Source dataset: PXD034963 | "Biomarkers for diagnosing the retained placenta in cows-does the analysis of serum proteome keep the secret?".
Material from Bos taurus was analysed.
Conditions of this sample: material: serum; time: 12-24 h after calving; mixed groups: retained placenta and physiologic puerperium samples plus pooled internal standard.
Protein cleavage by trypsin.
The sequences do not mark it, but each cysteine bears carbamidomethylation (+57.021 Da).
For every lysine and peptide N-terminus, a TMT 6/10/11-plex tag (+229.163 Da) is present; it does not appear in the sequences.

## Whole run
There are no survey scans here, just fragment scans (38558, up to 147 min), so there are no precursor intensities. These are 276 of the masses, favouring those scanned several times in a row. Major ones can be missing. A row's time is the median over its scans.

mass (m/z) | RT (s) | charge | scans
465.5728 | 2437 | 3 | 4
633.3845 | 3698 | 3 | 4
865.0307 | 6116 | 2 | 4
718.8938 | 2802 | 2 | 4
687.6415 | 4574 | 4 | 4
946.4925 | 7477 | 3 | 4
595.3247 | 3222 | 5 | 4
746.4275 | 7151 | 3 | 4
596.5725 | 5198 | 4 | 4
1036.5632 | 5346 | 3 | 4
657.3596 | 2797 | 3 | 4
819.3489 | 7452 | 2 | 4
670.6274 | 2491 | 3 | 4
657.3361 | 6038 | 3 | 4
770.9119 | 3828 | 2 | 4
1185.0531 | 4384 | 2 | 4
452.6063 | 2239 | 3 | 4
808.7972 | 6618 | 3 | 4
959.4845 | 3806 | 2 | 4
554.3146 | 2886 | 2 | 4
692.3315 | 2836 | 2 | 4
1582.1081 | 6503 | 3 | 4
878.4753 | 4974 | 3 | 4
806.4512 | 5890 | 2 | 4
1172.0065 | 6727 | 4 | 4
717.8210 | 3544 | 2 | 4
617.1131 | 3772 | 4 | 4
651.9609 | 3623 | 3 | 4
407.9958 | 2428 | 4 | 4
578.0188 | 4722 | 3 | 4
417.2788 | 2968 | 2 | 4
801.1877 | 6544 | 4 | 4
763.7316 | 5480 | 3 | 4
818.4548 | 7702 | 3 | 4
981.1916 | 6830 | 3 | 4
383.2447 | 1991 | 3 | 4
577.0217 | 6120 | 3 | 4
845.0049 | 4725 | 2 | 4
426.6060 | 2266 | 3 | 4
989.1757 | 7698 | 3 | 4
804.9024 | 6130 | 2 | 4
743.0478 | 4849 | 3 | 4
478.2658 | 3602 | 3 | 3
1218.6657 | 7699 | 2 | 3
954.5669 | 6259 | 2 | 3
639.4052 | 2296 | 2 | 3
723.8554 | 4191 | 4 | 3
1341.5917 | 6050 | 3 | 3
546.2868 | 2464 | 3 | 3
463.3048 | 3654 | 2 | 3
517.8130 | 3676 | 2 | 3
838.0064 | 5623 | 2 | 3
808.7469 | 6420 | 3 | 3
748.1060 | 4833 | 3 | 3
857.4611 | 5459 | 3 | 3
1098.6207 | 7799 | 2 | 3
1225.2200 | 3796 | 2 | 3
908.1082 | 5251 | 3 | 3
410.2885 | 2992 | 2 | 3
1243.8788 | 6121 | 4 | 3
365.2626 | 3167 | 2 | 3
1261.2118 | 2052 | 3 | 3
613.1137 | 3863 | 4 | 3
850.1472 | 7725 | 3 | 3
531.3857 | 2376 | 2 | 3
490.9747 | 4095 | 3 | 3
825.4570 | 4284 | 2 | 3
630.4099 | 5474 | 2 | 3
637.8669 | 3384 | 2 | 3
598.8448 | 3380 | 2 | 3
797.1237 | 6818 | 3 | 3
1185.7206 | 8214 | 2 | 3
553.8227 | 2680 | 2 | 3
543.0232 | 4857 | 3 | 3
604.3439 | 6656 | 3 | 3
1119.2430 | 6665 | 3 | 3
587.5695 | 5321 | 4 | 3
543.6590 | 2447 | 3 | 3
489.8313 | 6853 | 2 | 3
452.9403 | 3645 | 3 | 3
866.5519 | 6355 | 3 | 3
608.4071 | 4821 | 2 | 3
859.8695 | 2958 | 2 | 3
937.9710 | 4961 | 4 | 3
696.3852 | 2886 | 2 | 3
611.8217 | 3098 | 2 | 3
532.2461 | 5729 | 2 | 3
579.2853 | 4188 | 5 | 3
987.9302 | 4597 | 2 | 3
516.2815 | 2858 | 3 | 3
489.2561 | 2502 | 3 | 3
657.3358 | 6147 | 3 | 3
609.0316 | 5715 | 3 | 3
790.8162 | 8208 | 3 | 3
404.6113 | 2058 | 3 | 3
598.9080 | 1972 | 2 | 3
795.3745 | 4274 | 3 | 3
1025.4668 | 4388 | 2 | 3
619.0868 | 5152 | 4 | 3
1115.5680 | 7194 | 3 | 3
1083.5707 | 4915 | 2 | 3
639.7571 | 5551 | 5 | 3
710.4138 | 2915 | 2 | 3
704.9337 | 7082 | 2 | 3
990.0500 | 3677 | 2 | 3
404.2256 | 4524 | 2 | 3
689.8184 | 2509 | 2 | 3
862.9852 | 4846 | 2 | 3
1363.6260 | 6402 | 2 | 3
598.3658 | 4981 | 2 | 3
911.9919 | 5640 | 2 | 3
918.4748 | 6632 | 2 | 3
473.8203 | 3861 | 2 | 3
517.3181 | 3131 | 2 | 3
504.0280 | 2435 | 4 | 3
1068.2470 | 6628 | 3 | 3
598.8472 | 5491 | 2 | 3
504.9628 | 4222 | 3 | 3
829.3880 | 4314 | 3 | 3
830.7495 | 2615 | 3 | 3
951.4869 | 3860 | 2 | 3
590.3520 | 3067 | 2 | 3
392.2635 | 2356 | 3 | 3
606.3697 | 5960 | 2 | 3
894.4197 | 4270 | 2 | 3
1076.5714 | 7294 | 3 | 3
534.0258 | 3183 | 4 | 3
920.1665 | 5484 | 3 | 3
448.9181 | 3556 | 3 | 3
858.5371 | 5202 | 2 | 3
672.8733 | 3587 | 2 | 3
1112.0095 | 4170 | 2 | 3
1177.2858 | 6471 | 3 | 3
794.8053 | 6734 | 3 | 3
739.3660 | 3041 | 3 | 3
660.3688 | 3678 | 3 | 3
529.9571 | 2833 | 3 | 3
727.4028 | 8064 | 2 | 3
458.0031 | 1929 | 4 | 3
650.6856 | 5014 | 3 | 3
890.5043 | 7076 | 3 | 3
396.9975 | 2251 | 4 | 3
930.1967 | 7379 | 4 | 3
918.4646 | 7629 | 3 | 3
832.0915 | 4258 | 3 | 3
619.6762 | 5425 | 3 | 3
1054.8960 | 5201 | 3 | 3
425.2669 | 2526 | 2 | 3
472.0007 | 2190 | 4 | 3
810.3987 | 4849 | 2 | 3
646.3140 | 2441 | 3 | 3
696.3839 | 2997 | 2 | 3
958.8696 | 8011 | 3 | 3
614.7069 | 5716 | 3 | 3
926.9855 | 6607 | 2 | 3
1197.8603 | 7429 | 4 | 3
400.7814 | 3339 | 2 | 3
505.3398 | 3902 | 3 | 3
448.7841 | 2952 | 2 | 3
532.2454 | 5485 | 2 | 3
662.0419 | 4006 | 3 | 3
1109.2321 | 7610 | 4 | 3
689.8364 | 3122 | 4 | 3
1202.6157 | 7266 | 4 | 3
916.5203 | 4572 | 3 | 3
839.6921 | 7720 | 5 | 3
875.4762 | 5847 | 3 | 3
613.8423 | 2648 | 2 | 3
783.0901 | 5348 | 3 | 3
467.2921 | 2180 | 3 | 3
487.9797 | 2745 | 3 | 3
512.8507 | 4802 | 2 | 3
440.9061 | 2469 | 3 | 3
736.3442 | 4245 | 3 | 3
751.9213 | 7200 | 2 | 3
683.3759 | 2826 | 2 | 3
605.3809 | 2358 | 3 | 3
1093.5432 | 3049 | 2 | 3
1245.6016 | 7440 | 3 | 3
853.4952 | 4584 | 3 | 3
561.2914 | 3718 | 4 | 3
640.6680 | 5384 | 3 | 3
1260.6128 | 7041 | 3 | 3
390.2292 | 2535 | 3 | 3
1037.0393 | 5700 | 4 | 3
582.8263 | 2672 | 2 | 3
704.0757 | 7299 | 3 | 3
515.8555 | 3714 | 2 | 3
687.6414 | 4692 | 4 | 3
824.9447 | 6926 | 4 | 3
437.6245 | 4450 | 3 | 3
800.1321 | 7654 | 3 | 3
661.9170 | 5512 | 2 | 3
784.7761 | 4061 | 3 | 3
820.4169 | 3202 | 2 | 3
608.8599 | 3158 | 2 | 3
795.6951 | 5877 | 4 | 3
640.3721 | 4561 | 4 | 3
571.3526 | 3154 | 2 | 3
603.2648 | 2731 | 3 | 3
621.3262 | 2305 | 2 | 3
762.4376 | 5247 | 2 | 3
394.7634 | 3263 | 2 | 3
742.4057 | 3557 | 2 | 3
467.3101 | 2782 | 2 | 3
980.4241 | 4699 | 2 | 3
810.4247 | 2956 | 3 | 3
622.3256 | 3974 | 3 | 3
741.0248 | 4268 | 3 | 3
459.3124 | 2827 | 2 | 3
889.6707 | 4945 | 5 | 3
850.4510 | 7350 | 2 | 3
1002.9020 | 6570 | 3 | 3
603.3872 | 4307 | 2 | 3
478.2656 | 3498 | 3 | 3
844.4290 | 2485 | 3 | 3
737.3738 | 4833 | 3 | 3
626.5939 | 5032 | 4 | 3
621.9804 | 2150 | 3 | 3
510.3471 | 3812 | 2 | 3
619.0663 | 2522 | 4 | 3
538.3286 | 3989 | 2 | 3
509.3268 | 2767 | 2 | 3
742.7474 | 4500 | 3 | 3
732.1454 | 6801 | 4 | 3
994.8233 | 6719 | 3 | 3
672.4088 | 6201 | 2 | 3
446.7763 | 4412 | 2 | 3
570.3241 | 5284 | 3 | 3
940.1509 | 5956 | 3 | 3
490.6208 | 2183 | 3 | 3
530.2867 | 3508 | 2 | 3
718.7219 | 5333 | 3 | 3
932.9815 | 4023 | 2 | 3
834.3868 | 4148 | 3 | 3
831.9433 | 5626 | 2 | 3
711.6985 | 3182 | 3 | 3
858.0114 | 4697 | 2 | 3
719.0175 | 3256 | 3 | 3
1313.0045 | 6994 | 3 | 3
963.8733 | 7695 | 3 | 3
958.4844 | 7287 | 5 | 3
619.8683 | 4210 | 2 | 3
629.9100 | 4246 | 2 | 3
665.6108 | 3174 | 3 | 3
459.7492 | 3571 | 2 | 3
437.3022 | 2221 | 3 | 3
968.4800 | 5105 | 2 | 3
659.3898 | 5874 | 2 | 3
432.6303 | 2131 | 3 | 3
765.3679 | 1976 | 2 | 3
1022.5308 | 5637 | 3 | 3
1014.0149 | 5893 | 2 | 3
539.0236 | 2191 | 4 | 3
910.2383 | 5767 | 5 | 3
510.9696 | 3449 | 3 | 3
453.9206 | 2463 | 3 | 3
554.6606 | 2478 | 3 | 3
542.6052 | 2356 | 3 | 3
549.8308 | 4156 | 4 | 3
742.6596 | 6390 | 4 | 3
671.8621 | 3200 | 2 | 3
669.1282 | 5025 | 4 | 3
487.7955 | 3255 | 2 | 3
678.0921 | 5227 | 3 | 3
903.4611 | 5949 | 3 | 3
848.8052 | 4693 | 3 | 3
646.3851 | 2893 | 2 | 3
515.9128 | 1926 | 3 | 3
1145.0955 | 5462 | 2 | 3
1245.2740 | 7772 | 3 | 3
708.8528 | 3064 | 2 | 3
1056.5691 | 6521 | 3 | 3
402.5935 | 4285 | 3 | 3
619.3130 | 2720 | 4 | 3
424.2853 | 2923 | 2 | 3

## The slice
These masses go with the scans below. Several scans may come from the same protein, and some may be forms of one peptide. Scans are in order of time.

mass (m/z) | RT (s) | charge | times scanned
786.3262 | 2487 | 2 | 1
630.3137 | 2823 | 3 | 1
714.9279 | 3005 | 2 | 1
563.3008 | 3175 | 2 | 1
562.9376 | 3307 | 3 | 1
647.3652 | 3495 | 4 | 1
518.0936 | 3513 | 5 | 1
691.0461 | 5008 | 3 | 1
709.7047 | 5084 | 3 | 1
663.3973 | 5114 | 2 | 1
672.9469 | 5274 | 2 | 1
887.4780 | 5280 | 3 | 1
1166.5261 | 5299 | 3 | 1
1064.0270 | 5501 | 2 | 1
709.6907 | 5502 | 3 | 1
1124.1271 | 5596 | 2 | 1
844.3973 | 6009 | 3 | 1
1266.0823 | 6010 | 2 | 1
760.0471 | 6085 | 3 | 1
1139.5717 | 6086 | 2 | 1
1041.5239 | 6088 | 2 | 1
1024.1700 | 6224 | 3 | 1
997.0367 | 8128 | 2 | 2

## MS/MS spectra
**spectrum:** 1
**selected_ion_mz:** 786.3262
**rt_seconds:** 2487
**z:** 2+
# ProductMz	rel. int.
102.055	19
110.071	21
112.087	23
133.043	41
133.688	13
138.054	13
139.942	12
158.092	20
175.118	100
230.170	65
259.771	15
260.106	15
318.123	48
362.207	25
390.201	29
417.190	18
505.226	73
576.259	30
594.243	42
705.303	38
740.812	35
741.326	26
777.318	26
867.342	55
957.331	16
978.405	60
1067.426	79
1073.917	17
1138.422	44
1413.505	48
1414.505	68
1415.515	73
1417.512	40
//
Sequences that fit:
#1 CDAEGSECVCR - almost certain
Peaks accounted for:
175.12  y1
1067.43  y9
505.23  b2
230.17  cleaved tag
978.41  b7
867.34  y7
318.12  y2-NH3
1138.42  b8
594.24  y4
133.04  imm. C(cam)
705.30  b4
576.26  b3
390.20  b1
777.32  parent-H2O^2+
362.21  a1
112.09  imm. R-NH3
158.09  y1-NH3
102.06  imm. E
417.19  y3-NH3
260.11  internal CV

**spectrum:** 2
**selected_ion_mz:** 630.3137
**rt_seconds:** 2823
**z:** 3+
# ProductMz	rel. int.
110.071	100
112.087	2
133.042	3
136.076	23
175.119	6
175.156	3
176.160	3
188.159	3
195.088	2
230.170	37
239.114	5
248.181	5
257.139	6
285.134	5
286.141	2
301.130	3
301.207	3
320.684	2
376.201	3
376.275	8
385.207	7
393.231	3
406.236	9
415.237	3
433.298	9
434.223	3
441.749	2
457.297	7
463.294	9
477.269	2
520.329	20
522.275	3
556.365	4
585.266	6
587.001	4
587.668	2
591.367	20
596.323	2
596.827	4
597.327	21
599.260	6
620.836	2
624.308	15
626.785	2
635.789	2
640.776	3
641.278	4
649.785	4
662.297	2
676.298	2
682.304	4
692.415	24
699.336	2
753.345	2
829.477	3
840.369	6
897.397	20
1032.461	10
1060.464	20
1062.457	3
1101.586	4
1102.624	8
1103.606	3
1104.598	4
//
Sequences that fit:
#1 YECASGYHTASGK - almost certain
Peaks accounted for:
110.07  imm. H
230.17  cleaved tag
692.42  y5
136.08  imm. Y
591.37  y4
897.40  b6
1060.46  b7
520.33  y3
624.31  parent-H2O^3+
1032.46  a7
433.30  y2
406.24  y6-H2O^2+
376.28  y1
599.26  b8^2+
840.37  b5
239.11  internal HT
682.30  b3
649.79  b9^2+
641.28  b9-H2O^2+ M+1
522.28  b2
301.13  internal YH
415.24  y6^2+
393.23  b1
829.48  y6
640.78  b9-H2O^2+
133.04  imm. C(cam)
753.35  b4
676.30  b10-H2O^2+

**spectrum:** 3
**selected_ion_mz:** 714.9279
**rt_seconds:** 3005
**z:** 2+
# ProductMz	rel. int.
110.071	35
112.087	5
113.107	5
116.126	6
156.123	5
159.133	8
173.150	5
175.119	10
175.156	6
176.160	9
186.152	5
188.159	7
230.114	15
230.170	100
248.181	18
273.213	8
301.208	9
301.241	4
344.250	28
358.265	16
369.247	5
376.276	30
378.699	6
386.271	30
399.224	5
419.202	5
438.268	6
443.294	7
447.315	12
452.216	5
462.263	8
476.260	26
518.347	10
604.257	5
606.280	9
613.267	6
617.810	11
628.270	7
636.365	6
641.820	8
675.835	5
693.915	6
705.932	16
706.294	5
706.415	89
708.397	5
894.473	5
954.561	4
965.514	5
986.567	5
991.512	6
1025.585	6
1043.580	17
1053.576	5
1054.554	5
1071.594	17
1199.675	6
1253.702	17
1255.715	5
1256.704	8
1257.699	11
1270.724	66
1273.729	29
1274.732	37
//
Sequences that fit:
#1 RGPGGAWAAK - almost certain
Peaks accounted for:
230.17  cleaved tag
706.42  parent-NH3^2+
386.27  b1
376.28  y1
1043.58  y9
358.27  y1-H2O
705.93  parent-H2O^2+
447.32  y2
518.35  y3
443.29  b2
1025.59  a9
636.37  b5-H2O
112.09  imm. R-NH3
1053.58  b9
708.40  b6-NH3
894.47  b7-NH3
986.57  y8
965.51  b8-NH3

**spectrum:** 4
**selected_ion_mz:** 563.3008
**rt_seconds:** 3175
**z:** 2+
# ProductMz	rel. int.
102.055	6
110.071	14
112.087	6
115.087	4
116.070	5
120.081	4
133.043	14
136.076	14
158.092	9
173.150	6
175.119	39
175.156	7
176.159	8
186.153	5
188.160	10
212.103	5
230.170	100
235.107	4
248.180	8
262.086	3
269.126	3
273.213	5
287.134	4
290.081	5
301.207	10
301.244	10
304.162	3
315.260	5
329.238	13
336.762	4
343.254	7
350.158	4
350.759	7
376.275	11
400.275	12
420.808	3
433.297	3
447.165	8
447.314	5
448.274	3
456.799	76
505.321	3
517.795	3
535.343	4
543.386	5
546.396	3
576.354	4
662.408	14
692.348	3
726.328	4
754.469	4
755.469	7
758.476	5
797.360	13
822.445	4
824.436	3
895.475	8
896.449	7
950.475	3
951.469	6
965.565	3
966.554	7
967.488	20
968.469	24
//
Sequences that fit:
#1 VAYVCER - almost certain
Peaks accounted for:
230.17  cleaved tag
175.12  y1
136.08  imm. Y
133.04  imm. C(cam)
662.41  b4
329.24  b1
797.36  y6
400.28  b2
301.24  a1
158.09  y1-NH3
447.17  y3-NH3
112.09  imm. R-NH3
102.06  imm. E
726.33  y5
822.45  b5
535.34  a3
287.13  y2-NH3
304.16  y2

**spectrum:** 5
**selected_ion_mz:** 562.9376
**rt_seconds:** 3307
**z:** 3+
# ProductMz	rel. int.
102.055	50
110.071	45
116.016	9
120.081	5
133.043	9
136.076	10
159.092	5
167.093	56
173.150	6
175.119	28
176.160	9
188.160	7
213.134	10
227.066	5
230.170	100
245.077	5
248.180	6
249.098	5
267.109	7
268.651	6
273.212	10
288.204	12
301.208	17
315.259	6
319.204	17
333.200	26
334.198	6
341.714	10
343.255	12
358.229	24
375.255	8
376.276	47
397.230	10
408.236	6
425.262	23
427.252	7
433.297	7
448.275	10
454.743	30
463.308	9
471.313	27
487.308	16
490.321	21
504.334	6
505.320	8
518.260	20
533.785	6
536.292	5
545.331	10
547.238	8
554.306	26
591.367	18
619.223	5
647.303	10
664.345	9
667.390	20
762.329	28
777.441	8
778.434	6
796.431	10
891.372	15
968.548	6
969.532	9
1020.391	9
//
Sequences that fit:
#1 QCEDEELEHLR - almost certain
Peaks accounted for:
230.17  cleaved tag
102.06  imm. E
110.07  imm. H
175.12  y1
762.33  b4
554.31  y4
358.23  b1
425.26  y3
667.39  y5
518.26  b2
891.37  b5
288.20  y2
647.30  b3
213.13  y3^2+
796.43  y6
133.04  imm. C(cam)
334.20  y5^2+
408.24  y3-NH3
268.65  y4-H2O^2+
536.29  y4-H2O

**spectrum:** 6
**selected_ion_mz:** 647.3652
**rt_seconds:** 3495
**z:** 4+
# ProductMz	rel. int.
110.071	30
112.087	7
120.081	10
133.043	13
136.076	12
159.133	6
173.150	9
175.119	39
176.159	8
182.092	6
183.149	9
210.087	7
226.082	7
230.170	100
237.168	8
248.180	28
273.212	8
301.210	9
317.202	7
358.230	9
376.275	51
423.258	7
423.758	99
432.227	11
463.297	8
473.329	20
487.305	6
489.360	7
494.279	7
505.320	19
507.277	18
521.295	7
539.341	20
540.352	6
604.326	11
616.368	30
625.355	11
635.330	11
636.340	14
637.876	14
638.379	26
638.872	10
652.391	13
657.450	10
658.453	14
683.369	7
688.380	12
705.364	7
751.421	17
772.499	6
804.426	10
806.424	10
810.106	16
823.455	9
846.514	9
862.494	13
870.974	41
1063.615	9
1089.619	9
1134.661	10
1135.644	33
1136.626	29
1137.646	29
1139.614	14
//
Sequences that fit:
#1 SGKDPNHFRPAGLPDKY - highly likely
Peaks accounted for:
230.17  cleaved tag
423.76  b4^2+
870.97  y13^2+
1135.64  y16^2+
110.07  imm. H
539.34  y2
751.42  y4
688.38  y10-NH3^2+
136.08  imm. Y
120.08  imm. F
846.51  b4
1089.62  y8
683.37  b15^3+
112.09  imm. R-NH3
317.20  b1

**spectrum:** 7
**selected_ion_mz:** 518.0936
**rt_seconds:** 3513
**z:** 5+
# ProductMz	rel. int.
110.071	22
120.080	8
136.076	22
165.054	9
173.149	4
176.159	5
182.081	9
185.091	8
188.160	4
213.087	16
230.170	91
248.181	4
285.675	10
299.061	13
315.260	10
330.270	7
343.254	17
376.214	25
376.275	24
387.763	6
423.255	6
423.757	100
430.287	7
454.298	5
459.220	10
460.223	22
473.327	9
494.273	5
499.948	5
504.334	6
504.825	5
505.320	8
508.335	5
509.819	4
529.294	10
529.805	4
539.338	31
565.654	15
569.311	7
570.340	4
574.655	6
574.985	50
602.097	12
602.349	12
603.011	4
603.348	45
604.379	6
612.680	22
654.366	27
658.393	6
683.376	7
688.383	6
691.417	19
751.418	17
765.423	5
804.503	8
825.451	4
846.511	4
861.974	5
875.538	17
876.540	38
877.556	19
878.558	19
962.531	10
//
Same neutral mass as scan 6, in a different charge state and at about the same time. Shared peaks include scan 6's b4, b4^2+, b15^3+, y2 and y4.
Sequences that fit:
#1 SGKDPNHFRPAGLPDKY - almost certain
Peaks accounted for:
423.76  b4^2+
230.17  cleaved tag
574.99  b12^3+
539.34  y2
654.37  y3
376.21  y4^2+
110.07  imm. H
136.08  imm. Y
612.68  b13^3+
751.42  y4
182.08  y1
120.08  imm. F
683.38  b15^3+
688.38  y10-NH3^2+
861.97  b12^2+
765.42  y11^2+
499.95  b9^3+
846.51  b4
570.34  internal KDP

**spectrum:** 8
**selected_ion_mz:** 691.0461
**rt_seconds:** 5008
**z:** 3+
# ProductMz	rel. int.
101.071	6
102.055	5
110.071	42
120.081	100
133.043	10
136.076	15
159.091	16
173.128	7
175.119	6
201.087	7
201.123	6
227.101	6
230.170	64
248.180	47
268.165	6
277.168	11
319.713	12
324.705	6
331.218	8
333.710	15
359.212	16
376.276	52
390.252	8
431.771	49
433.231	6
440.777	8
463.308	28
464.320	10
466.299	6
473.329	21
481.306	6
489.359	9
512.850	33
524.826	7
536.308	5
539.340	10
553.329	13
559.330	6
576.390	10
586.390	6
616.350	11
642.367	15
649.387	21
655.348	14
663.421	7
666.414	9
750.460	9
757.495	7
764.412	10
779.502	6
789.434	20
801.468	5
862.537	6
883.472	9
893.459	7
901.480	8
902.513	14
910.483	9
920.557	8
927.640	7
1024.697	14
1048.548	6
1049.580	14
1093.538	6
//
Sequences that fit:
#1 SLEGPSTFLCSSSLK - almost certain
Peaks accounted for:
120.08  imm. F
230.17  cleaved tag
376.28  y1
616.35  b4
576.39  y3
133.04  imm. C(cam)
883.47  b7-H2O
489.36  y2
910.48  y6
750.46  y5
901.48  b7
893.46  y6-NH3
663.42  y4
1048.55  b8
559.33  b3
102.06  imm. E
Probable co-eluting peptide: EPSVFIFPPKPK (3+), giving y2 473.33, b4 642.37, b5 789.43, b6 902.51, y4 927.64, b7 1049.58

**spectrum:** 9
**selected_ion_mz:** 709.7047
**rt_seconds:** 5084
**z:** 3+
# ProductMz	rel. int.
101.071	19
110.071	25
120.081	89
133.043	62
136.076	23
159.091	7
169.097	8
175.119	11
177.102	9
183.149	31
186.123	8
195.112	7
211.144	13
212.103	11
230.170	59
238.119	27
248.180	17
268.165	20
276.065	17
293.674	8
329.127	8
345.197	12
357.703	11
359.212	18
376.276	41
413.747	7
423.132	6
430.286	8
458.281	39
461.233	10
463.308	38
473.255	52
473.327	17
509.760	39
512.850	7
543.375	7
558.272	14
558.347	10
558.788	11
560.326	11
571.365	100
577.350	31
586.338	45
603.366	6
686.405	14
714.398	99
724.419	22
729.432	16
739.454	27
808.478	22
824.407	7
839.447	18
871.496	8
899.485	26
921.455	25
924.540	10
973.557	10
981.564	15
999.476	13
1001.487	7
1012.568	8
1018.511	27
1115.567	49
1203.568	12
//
Sequences that fit:
#1 DQIQPLGFCDFNSK - almost certain
Peaks accounted for:
714.40  b4
120.08  imm. F
133.04  imm. C(cam)
230.17  cleaved tag
473.26  b2
586.34  b3
376.28  y1
463.31  y2
577.35  y3
724.42  y4
268.17  internal PLG
101.07  imm. Q
839.45  y5
981.56  b7
686.41  a4
999.48  y6
345.20  b1
1203.57  y8
560.33  y3-NH3
558.35  a3
924.54  b6
423.13  internal FCD
Probable co-eluting peptide: EVIPACLPPPNYMVAAR (3+), giving y1 175.12, b2 458.28, b3 571.37, b5 739.45, y7 824.41, b6 899.49, y8 921.46, b7 1012.57, y9 1018.51, y10 1115.57

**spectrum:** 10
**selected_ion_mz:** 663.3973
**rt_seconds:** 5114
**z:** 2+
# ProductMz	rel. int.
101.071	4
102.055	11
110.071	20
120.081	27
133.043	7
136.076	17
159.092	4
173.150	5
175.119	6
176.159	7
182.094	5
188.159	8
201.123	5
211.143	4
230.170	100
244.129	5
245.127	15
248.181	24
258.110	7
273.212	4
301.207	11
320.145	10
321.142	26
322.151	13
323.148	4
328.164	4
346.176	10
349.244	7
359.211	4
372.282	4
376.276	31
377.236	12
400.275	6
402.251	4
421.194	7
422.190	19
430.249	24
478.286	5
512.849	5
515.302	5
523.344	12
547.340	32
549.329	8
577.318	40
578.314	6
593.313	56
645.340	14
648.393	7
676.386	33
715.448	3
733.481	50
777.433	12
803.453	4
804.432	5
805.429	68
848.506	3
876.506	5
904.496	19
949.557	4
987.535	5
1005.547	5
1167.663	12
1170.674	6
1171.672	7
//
Sequences that fit:
#1 FTDPLFK - almost certain
Peaks accounted for:
230.17  cleaved tag
593.31  b3
733.48  y4
376.28  y1
120.08  imm. F
523.34  y2
377.24  b1
349.24  a1
478.29  b2
803.45  b5
949.56  y6
848.51  y5

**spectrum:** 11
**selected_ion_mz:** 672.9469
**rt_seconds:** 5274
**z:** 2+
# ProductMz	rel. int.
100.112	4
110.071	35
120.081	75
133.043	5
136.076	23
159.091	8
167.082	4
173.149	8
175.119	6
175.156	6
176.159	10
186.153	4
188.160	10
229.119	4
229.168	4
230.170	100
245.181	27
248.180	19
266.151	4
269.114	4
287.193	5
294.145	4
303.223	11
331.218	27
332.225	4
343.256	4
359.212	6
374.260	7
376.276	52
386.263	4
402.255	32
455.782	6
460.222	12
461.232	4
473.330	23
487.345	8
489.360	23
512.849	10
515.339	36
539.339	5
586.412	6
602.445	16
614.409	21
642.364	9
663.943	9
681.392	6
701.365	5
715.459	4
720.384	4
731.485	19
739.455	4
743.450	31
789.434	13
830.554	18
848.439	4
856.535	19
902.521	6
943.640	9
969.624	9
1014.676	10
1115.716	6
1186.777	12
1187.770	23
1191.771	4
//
Sequences that fit:
#1 ATILDIIK - about even
#2 TAILDIIK - about even
Peaks accounted for (first sequence):
230.17  cleaved tag
376.28  y1
515.34  b3
402.26  b2
743.45  b5
489.36  y2
856.54  b6
830.55  y5
602.45  y3
969.62  b7
943.64  y6
663.94  parent-H2O^2+
487.35  a3
374.26  a2
715.46  a5

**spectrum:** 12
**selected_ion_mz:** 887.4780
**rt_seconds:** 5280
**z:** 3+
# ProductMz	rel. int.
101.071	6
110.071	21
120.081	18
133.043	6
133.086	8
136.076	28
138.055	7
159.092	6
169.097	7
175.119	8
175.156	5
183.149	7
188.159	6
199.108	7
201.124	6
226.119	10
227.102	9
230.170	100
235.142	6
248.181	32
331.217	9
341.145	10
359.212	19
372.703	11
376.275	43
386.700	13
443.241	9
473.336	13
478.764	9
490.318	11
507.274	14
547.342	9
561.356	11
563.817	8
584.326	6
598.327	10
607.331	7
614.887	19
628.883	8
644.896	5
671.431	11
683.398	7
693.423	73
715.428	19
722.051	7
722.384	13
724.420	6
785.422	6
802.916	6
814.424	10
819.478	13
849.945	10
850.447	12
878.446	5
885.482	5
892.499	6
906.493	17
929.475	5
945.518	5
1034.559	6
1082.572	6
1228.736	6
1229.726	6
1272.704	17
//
Sequences that fit:
#1 GGHSGFLAGLSYLDLNNPAGNK - almost certain
Peaks accounted for:
230.17  cleaved tag
376.28  y1
136.08  imm. Y
110.07  imm. H
715.43  y5
120.08  imm. F
507.27  b9^2+
386.70  b6^2+
850.45  b15-H2O^2+
490.32  y2
598.33  b11-H2O^2+
226.12  internal PAG
478.76  b8^2+
547.34  y3
443.24  b7^2+
563.82  b10^2+
607.33  b11^2+
802.92  b14^2+
885.48  b7

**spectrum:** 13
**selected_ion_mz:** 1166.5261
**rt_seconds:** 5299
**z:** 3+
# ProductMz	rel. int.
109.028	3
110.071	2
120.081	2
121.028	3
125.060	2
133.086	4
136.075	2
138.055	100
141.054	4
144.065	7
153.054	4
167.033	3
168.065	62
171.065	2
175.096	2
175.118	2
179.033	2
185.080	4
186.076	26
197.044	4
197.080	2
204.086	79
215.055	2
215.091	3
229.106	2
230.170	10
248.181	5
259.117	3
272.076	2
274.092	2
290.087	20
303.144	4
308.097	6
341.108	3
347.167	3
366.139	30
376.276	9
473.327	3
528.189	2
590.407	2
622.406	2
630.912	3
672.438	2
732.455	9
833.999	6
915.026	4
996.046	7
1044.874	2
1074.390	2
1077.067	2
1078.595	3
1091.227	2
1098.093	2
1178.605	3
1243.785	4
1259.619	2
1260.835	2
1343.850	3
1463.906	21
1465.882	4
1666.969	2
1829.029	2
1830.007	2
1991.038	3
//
Sequences that fit:
#1 NLTLTIK carrying about 2237 Da of N-glycan of unsettled composition - highly likely
Peaks accounted for:
138.06  oxonium HexNAc fragment
204.09  oxonium HexNAc
168.07  oxonium HexNAc-2H2O
366.14  oxonium HexHexNAc
186.08  oxonium HexNAc-H2O
1463.91  Y1
290.09  oxonium NeuGc-H2O
230.17  cleaved tag
376.28  y1
732.46  Y1^2+
996.05  Y4^2+
144.07  oxonium HexNAc fragment
308.10  oxonium NeuGc
834.00  Y2^2+
915.03  Y3^2+
630.91  Y0^2+
1077.07  Y5^2+
528.19  oxonium Hex2HexNAc
590.41  y3
1260.84  Y0
1829.03  Y3
1666.97  Y2

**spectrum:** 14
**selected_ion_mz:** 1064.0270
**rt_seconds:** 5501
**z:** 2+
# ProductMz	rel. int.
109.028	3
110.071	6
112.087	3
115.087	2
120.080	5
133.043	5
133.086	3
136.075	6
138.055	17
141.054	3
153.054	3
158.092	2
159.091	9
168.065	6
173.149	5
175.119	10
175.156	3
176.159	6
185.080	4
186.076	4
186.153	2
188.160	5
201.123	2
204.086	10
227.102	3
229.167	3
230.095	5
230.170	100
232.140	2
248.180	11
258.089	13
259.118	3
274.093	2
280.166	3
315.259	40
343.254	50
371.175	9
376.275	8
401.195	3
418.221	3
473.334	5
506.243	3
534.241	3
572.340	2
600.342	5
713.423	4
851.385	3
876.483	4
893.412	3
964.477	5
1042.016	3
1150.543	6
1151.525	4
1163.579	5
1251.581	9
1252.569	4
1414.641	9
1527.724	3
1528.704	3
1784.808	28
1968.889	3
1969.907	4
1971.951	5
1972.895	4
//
Sequences that fit:
#1 LPCLYTGEITTACWGR - almost certain
Peaks accounted for:
230.17  cleaved tag
343.25  b1
315.26  a1
1784.81  y15
258.09  internal PC
175.12  y1
1414.64  y12
1251.58  y11
371.18  internal PCL
159.09  imm. W
136.08  imm. Y
1150.54  y10
964.48  y8
230.10  internal PC-CO
600.34  b3
133.04  imm. C(cam)
713.42  b4
876.48  b5
851.39  y7
534.24  internal PCLY
418.22  y3
401.20  y3-NH3
1527.72  y13
112.09  imm. R-NH3
232.14  y2
158.09  y1-NH3
572.34  a3

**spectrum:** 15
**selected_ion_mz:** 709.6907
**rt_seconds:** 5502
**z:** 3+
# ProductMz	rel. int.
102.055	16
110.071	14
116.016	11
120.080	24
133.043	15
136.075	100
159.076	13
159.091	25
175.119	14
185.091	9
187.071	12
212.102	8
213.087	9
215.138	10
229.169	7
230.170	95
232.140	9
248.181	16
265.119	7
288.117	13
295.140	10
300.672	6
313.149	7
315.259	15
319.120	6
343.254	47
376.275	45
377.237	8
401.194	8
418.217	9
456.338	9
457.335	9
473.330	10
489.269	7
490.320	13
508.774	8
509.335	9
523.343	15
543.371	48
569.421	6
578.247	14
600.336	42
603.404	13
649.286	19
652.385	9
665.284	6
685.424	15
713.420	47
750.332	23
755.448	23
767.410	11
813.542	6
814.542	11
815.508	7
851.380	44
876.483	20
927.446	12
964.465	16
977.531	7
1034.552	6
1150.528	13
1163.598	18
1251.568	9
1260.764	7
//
The same neutral mass as scan 14, in a different charge state and at about the same time. The peaks in common include that scan's b5, y1, y2, y3, y7, y8, y10 and y11.
Sequences that fit:
#1 LPCLYTGEITTACWGR - almost certain
Peaks accounted for:
136.08  imm. Y
230.17  cleaved tag
343.25  b1
713.42  b4
851.38  y7
600.34  b3
159.09  imm. W
750.33  y6
876.48  b5
649.29  y5
1163.60  b8
964.47  y8
102.06  imm. E
685.42  a4
133.04  imm. C(cam)
315.26  a1
175.12  y1
578.25  y4
1150.53  y10
159.08  internal TG
288.12  internal TGE
187.07  internal GE
215.14  internal IT
1251.57  y11
418.22  y3
232.14  y2
401.19  y3-NH3
265.12  internal YT
977.53  b6
1034.55  b7

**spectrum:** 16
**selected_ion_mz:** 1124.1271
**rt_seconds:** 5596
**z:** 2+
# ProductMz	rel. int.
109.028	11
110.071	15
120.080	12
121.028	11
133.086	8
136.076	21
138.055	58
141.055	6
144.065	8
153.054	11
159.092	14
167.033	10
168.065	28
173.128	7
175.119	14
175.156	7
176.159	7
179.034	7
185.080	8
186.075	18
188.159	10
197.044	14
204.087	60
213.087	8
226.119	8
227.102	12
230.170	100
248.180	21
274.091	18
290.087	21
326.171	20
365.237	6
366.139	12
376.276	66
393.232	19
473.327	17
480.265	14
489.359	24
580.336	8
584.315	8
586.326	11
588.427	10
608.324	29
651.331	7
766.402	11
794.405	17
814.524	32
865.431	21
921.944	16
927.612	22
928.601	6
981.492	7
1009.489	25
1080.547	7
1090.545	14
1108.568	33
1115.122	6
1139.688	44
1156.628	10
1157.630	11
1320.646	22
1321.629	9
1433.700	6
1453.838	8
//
Sequences that fit:
#1 YSQWAGSVPDLPEVIK - almost certain
Peaks accounted for:
230.17  cleaved tag
376.28  y1
1139.69  y8
1108.57  b8
814.52  y5
608.32  b3
1009.49  b7
489.36  y2
927.61  y6
1320.65  b10
136.08  imm. Y
865.43  b5
326.17  internal PDL
393.23  b1
794.41  b4
1090.55  b8-H2O
159.09  imm. W
480.27  b2
227.10  internal PE
588.43  y3
580.34  a3
1453.84  y12
213.09  internal PD
651.33  internal PDLPEV
981.49  a7
365.24  a1
1115.12  parent-H2O^2+

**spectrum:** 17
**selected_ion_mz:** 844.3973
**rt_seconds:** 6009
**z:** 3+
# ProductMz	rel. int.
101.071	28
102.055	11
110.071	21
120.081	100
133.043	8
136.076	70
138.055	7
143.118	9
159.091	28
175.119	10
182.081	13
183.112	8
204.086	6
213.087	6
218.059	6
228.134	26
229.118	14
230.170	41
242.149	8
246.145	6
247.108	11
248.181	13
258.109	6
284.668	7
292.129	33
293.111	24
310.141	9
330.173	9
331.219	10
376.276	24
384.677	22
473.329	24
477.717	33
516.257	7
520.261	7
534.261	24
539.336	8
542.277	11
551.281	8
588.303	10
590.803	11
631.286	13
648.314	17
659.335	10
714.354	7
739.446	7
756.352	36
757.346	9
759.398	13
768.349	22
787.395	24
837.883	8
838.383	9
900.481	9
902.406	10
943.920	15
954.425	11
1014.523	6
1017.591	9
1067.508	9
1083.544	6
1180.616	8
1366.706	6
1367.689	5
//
Sequences that fit:
#1 GNDDHWIIDTDYETFAVQY - highly likely
Peaks accounted for:
120.08  imm. F
136.08  imm. Y
230.17  cleaved tag
756.35  b11^2+
477.72  b6^2+
292.13  y2-H2O
159.09  imm. W
101.07  imm. Q
228.13  internal VQ
293.11  y2-NH3
534.26  b7^2+
384.68  b5^2+
768.35  b5
110.07  imm. H
648.31  b9^2+
943.92  b14-H2O^2+
229.12  internal ID
631.29  b4
182.08  y1
590.80  b8^2+
954.43  b6
102.06  imm. E
902.41  b13^2+
310.14  y2
1067.51  b7
838.38  parent-H2O^3+
837.88  b12^2+
516.26  b3

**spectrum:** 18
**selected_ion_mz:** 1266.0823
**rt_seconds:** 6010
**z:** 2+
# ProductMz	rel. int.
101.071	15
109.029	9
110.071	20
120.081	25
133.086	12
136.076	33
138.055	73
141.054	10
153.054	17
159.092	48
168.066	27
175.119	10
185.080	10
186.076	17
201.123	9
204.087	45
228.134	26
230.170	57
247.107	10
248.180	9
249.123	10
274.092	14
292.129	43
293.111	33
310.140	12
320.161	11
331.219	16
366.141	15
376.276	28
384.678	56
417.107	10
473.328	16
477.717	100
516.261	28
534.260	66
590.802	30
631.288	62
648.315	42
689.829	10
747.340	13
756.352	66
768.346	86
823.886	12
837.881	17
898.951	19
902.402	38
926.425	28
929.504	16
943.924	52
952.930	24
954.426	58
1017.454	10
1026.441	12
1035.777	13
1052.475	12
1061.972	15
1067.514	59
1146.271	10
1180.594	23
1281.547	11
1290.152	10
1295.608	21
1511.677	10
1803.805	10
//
The same neutral mass as scan 17, in a different charge state and at about the same time. Shared peaks include scan 17's b5, b6, b7, b9^2+, b11^2+, b12^2+, b13^2+ and y2.
Sequences that fit:
#1 GNDDHWIIDTDYETFAVQY - almost certain
Peaks accounted for:
768.35  b5
756.35  b11^2+
631.29  b4
1067.51  b7
954.43  b6
230.17  cleaved tag
943.92  b14-H2O^2+
159.09  imm. W
292.13  y2-H2O
648.32  b9^2+
902.40  b13^2+
136.08  imm. Y
293.11  y2-NH3
926.43  a6
516.26  b3
228.13  internal VQ
120.08  imm. F
952.93  b14^2+
1180.59  b8
110.07  imm. H
837.88  b12^2+
101.07  imm. Q
1061.97  b16^2+
747.34  b11-H2O^2+
310.14  y2
320.16  internal TFA
1803.81  b13
1017.45  b15-H2O^2+
689.83  b10-H2O^2+
249.12  internal TF

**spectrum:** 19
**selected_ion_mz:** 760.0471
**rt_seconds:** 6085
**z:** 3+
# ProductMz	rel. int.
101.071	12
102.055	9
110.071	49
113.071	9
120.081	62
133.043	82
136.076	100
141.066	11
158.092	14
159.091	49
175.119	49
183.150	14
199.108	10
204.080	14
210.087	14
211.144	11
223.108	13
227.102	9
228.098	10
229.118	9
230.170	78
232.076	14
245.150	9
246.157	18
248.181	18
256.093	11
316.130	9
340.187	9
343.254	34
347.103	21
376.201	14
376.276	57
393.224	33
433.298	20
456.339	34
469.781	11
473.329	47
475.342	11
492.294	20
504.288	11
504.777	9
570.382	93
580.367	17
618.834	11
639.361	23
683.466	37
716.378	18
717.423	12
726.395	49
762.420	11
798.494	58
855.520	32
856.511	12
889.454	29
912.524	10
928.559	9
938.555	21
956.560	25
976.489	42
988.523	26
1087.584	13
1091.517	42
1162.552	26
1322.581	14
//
Sequences that fit:
#1 LLNLDGTCADSYSFVFAR - almost certain
Peaks accounted for:
136.08  imm. Y
570.38  b3
133.04  imm. C(cam)
230.17  cleaved tag
120.08  imm. F
798.49  b5
726.40  y6
175.12  y1
1091.52  y9
976.49  y8
683.47  b4
343.25  b1
456.34  b2
393.22  y3
855.52  b6
889.45  y7
1162.55  y10
956.56  b7
639.36  y5
938.56  b7-H2O
347.10  internal CAD
492.29  y4
246.16  y2
204.08  internal CA-CO
376.20  y3-NH3
158.09  y1-NH3
232.08  internal CA
1322.58  y11
229.12  internal LD

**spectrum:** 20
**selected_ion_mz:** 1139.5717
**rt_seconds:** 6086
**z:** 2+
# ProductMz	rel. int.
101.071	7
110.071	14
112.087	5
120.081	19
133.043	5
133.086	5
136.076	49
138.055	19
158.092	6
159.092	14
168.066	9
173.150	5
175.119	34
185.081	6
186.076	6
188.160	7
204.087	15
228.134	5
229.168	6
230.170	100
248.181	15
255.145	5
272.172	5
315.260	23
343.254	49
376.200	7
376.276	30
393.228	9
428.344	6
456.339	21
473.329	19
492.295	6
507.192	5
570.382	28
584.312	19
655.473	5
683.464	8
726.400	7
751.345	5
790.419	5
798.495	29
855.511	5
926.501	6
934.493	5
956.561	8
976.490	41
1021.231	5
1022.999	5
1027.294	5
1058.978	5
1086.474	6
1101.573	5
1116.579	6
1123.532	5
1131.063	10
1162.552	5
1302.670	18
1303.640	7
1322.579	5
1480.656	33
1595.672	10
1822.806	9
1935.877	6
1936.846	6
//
The same neutral mass as scan 19, at another charge and at about the same time. Recurring here: scan 19's b7, y1, y3, y4, y6, y8, y10 and y11.
Sequences that fit:
#1 LLNLDGTCADSYSFVFAR - almost certain
Peaks accounted for:
230.17  cleaved tag
343.25  b1
136.08  imm. Y
976.49  y8
175.12  y1
1480.66  y13
798.50  b5
570.38  b3
315.26  a1
456.34  b2
120.08  imm. F
1302.67  b10
1131.06  parent-NH3^2+
1595.67  y14
1822.81  y16
393.23  y3
683.46  b4
956.56  b7
376.20  y3-NH3
726.40  y6
428.34  a2
1116.58  b8
158.09  y1-NH3
492.30  y4
1935.88  y17
228.13  internal LN
1162.55  y10
133.04  imm. C(cam)
1322.58  y11
112.09  imm. R-NH3
655.47  a4
855.51  b6

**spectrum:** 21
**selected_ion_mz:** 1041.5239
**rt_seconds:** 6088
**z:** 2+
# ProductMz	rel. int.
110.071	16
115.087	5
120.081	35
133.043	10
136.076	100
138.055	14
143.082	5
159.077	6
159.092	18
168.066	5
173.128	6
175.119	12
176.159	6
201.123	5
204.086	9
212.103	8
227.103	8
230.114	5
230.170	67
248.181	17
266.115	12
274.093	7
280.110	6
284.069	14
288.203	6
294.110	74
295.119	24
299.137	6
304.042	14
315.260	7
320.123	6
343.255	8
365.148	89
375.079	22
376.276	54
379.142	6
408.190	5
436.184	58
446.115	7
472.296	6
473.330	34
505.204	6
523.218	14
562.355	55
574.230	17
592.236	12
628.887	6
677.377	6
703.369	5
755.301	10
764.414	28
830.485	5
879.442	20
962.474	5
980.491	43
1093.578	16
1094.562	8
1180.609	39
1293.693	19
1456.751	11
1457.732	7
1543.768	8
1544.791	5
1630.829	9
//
Sequences that fit:
#1 IECALNFAMQGAEEIR via the M+1 peak - about even
Peaks accounted for:
230.17  cleaved tag
120.08  imm. F
175.12  y1
133.04  imm. C(cam)
343.26  b1
315.26  a1
472.30  b2
288.20  y2
703.37  b4

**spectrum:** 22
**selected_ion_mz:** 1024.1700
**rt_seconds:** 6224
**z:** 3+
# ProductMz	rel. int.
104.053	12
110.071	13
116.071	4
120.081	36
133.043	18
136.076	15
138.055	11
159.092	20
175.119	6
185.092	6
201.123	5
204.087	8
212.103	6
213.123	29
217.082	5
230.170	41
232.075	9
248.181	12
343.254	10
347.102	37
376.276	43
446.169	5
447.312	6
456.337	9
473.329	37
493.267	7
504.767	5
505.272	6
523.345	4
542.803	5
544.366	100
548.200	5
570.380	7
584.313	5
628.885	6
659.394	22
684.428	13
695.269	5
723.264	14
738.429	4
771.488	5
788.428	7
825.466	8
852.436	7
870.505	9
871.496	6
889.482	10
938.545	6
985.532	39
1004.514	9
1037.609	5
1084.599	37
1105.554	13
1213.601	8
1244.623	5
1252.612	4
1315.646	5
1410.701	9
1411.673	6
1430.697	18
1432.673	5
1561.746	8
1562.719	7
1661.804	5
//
Sequences that fit:
#1 LLNNWDVCADMVGTFTDTEDPAK - almost certain
Peaks accounted for:
544.37  y3
376.28  y1
230.17  cleaved tag
985.53  b6
347.10  internal CAD
1084.60  b7
120.08  imm. F
659.39  y4
159.09  imm. W
1430.70  b10
133.04  imm. C(cam)
684.43  b4
1105.55  y8
104.05  imm. M
343.25  b1
889.48  y6
870.51  b5
1410.70  y11
1004.51  y7
232.08  internal CA
456.34  b2
1561.75  b11
570.38  b3
788.43  y5
447.31  y2
1244.62  b8
1315.65  b9
446.17  internal DVCA
217.08  internal TD
1252.61  y9

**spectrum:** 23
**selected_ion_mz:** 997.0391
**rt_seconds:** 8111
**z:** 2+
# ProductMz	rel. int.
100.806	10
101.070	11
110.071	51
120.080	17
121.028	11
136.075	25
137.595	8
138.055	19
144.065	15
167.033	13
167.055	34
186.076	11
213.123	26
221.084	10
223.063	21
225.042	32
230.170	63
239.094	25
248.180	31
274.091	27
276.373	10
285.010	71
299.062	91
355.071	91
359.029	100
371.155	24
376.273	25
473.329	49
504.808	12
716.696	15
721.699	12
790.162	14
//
Sequences that fit: unassigned

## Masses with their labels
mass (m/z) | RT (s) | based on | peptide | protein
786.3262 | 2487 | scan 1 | CDAEGSECVCR | C7
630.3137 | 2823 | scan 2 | YECASGYHTASGK | F13B
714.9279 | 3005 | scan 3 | RGPGGAWAAK | SAA1 (or a close relative)
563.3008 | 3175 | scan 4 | VAYVCER | F13B
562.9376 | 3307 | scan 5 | QCEDEELEHLR | C7
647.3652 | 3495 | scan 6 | SGKDPNHFRPAGLPDKY | SAA1 (or a close relative)
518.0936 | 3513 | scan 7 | SGKDPNHFRPAGLPDKY | SAA1 (or a close relative)
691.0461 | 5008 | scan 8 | SLEGPSTFLCSSSLK | C7
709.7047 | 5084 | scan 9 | DQIQPLGFCDFNSK | C1QA
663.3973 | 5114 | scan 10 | FTDPLFK | SAA1
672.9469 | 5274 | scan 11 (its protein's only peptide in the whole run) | ATILDIIK (uncertain) | TSSK4, if the peptide is right (rests on one peptide)
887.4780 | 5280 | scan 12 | GGHSGFLAGLSYLDLNNPAGNK | C7
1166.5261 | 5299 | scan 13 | NLTLTIK plus an N-glycan near 2237 Da; its composition is open | Hepatitis A virus cellular receptor 1 (Q2KII3)
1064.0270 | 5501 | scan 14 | LPCLYTGEITTACWGR | Hepatitis A virus cellular receptor 1 (Q2KII3)
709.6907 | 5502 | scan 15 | LPCLYTGEITTACWGR | Hepatitis A virus cellular receptor 1 (Q2KII3)
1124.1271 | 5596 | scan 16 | YSQWAGSVPDLPEVIK | C7
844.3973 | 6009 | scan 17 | GNDDHWIIDTDYETFAVQY | RBP4
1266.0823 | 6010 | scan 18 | GNDDHWIIDTDYETFAVQY | RBP4
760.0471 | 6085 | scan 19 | LLNLDGTCADSYSFVFAR | RBP4
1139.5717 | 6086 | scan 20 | LLNLDGTCADSYSFVFAR | RBP4
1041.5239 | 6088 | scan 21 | IECALNFAMQGAEEIR via the M+1 peak (only a guess) | F13B, if the peptide is right
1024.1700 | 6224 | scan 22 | LLNNWDVCADMVGTFTDTEDPAK | RBP4
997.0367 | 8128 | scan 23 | unassigned | -

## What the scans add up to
- Scans 1, 5, 8, 12 and 16: 5 peptides of Complement component C7 (C7, Q29RQ1). These scans cover residues 379-400, 403-418, 544-554, 664-678 and 782-792 of its 843 residues.
- Scans 2 and 4: 2 peptides of Coagulation factor XIII B chain (F13B, Q2TBQ1). These scans cover residues 178-190 and 360-366 of its 661 residues. Scan 21 may belong here too.
- Scans 3, 6, 7 and 10: 3 peptides of Serum amyloid A protein (SAA1, P35541). These scans cover residues 64-73, 85-91 and 114-130 of its 130 residues. 2 of the peptides could also come from a close relative.
- Scans 13, 14 and 15: 2 peptides of Hepatitis A virus cellular receptor 1 (MGC137099, Q2KII3). These scans cover residues 34-49 and 87-93 of its 131 residues.
- Scans 17, 18, 19, 20 and 22: 3 peptides of Retinol-binding protein 4 (RBP4, P18902). These scans cover residues 63-85, 100-118 and 122-139 of its 183 residues.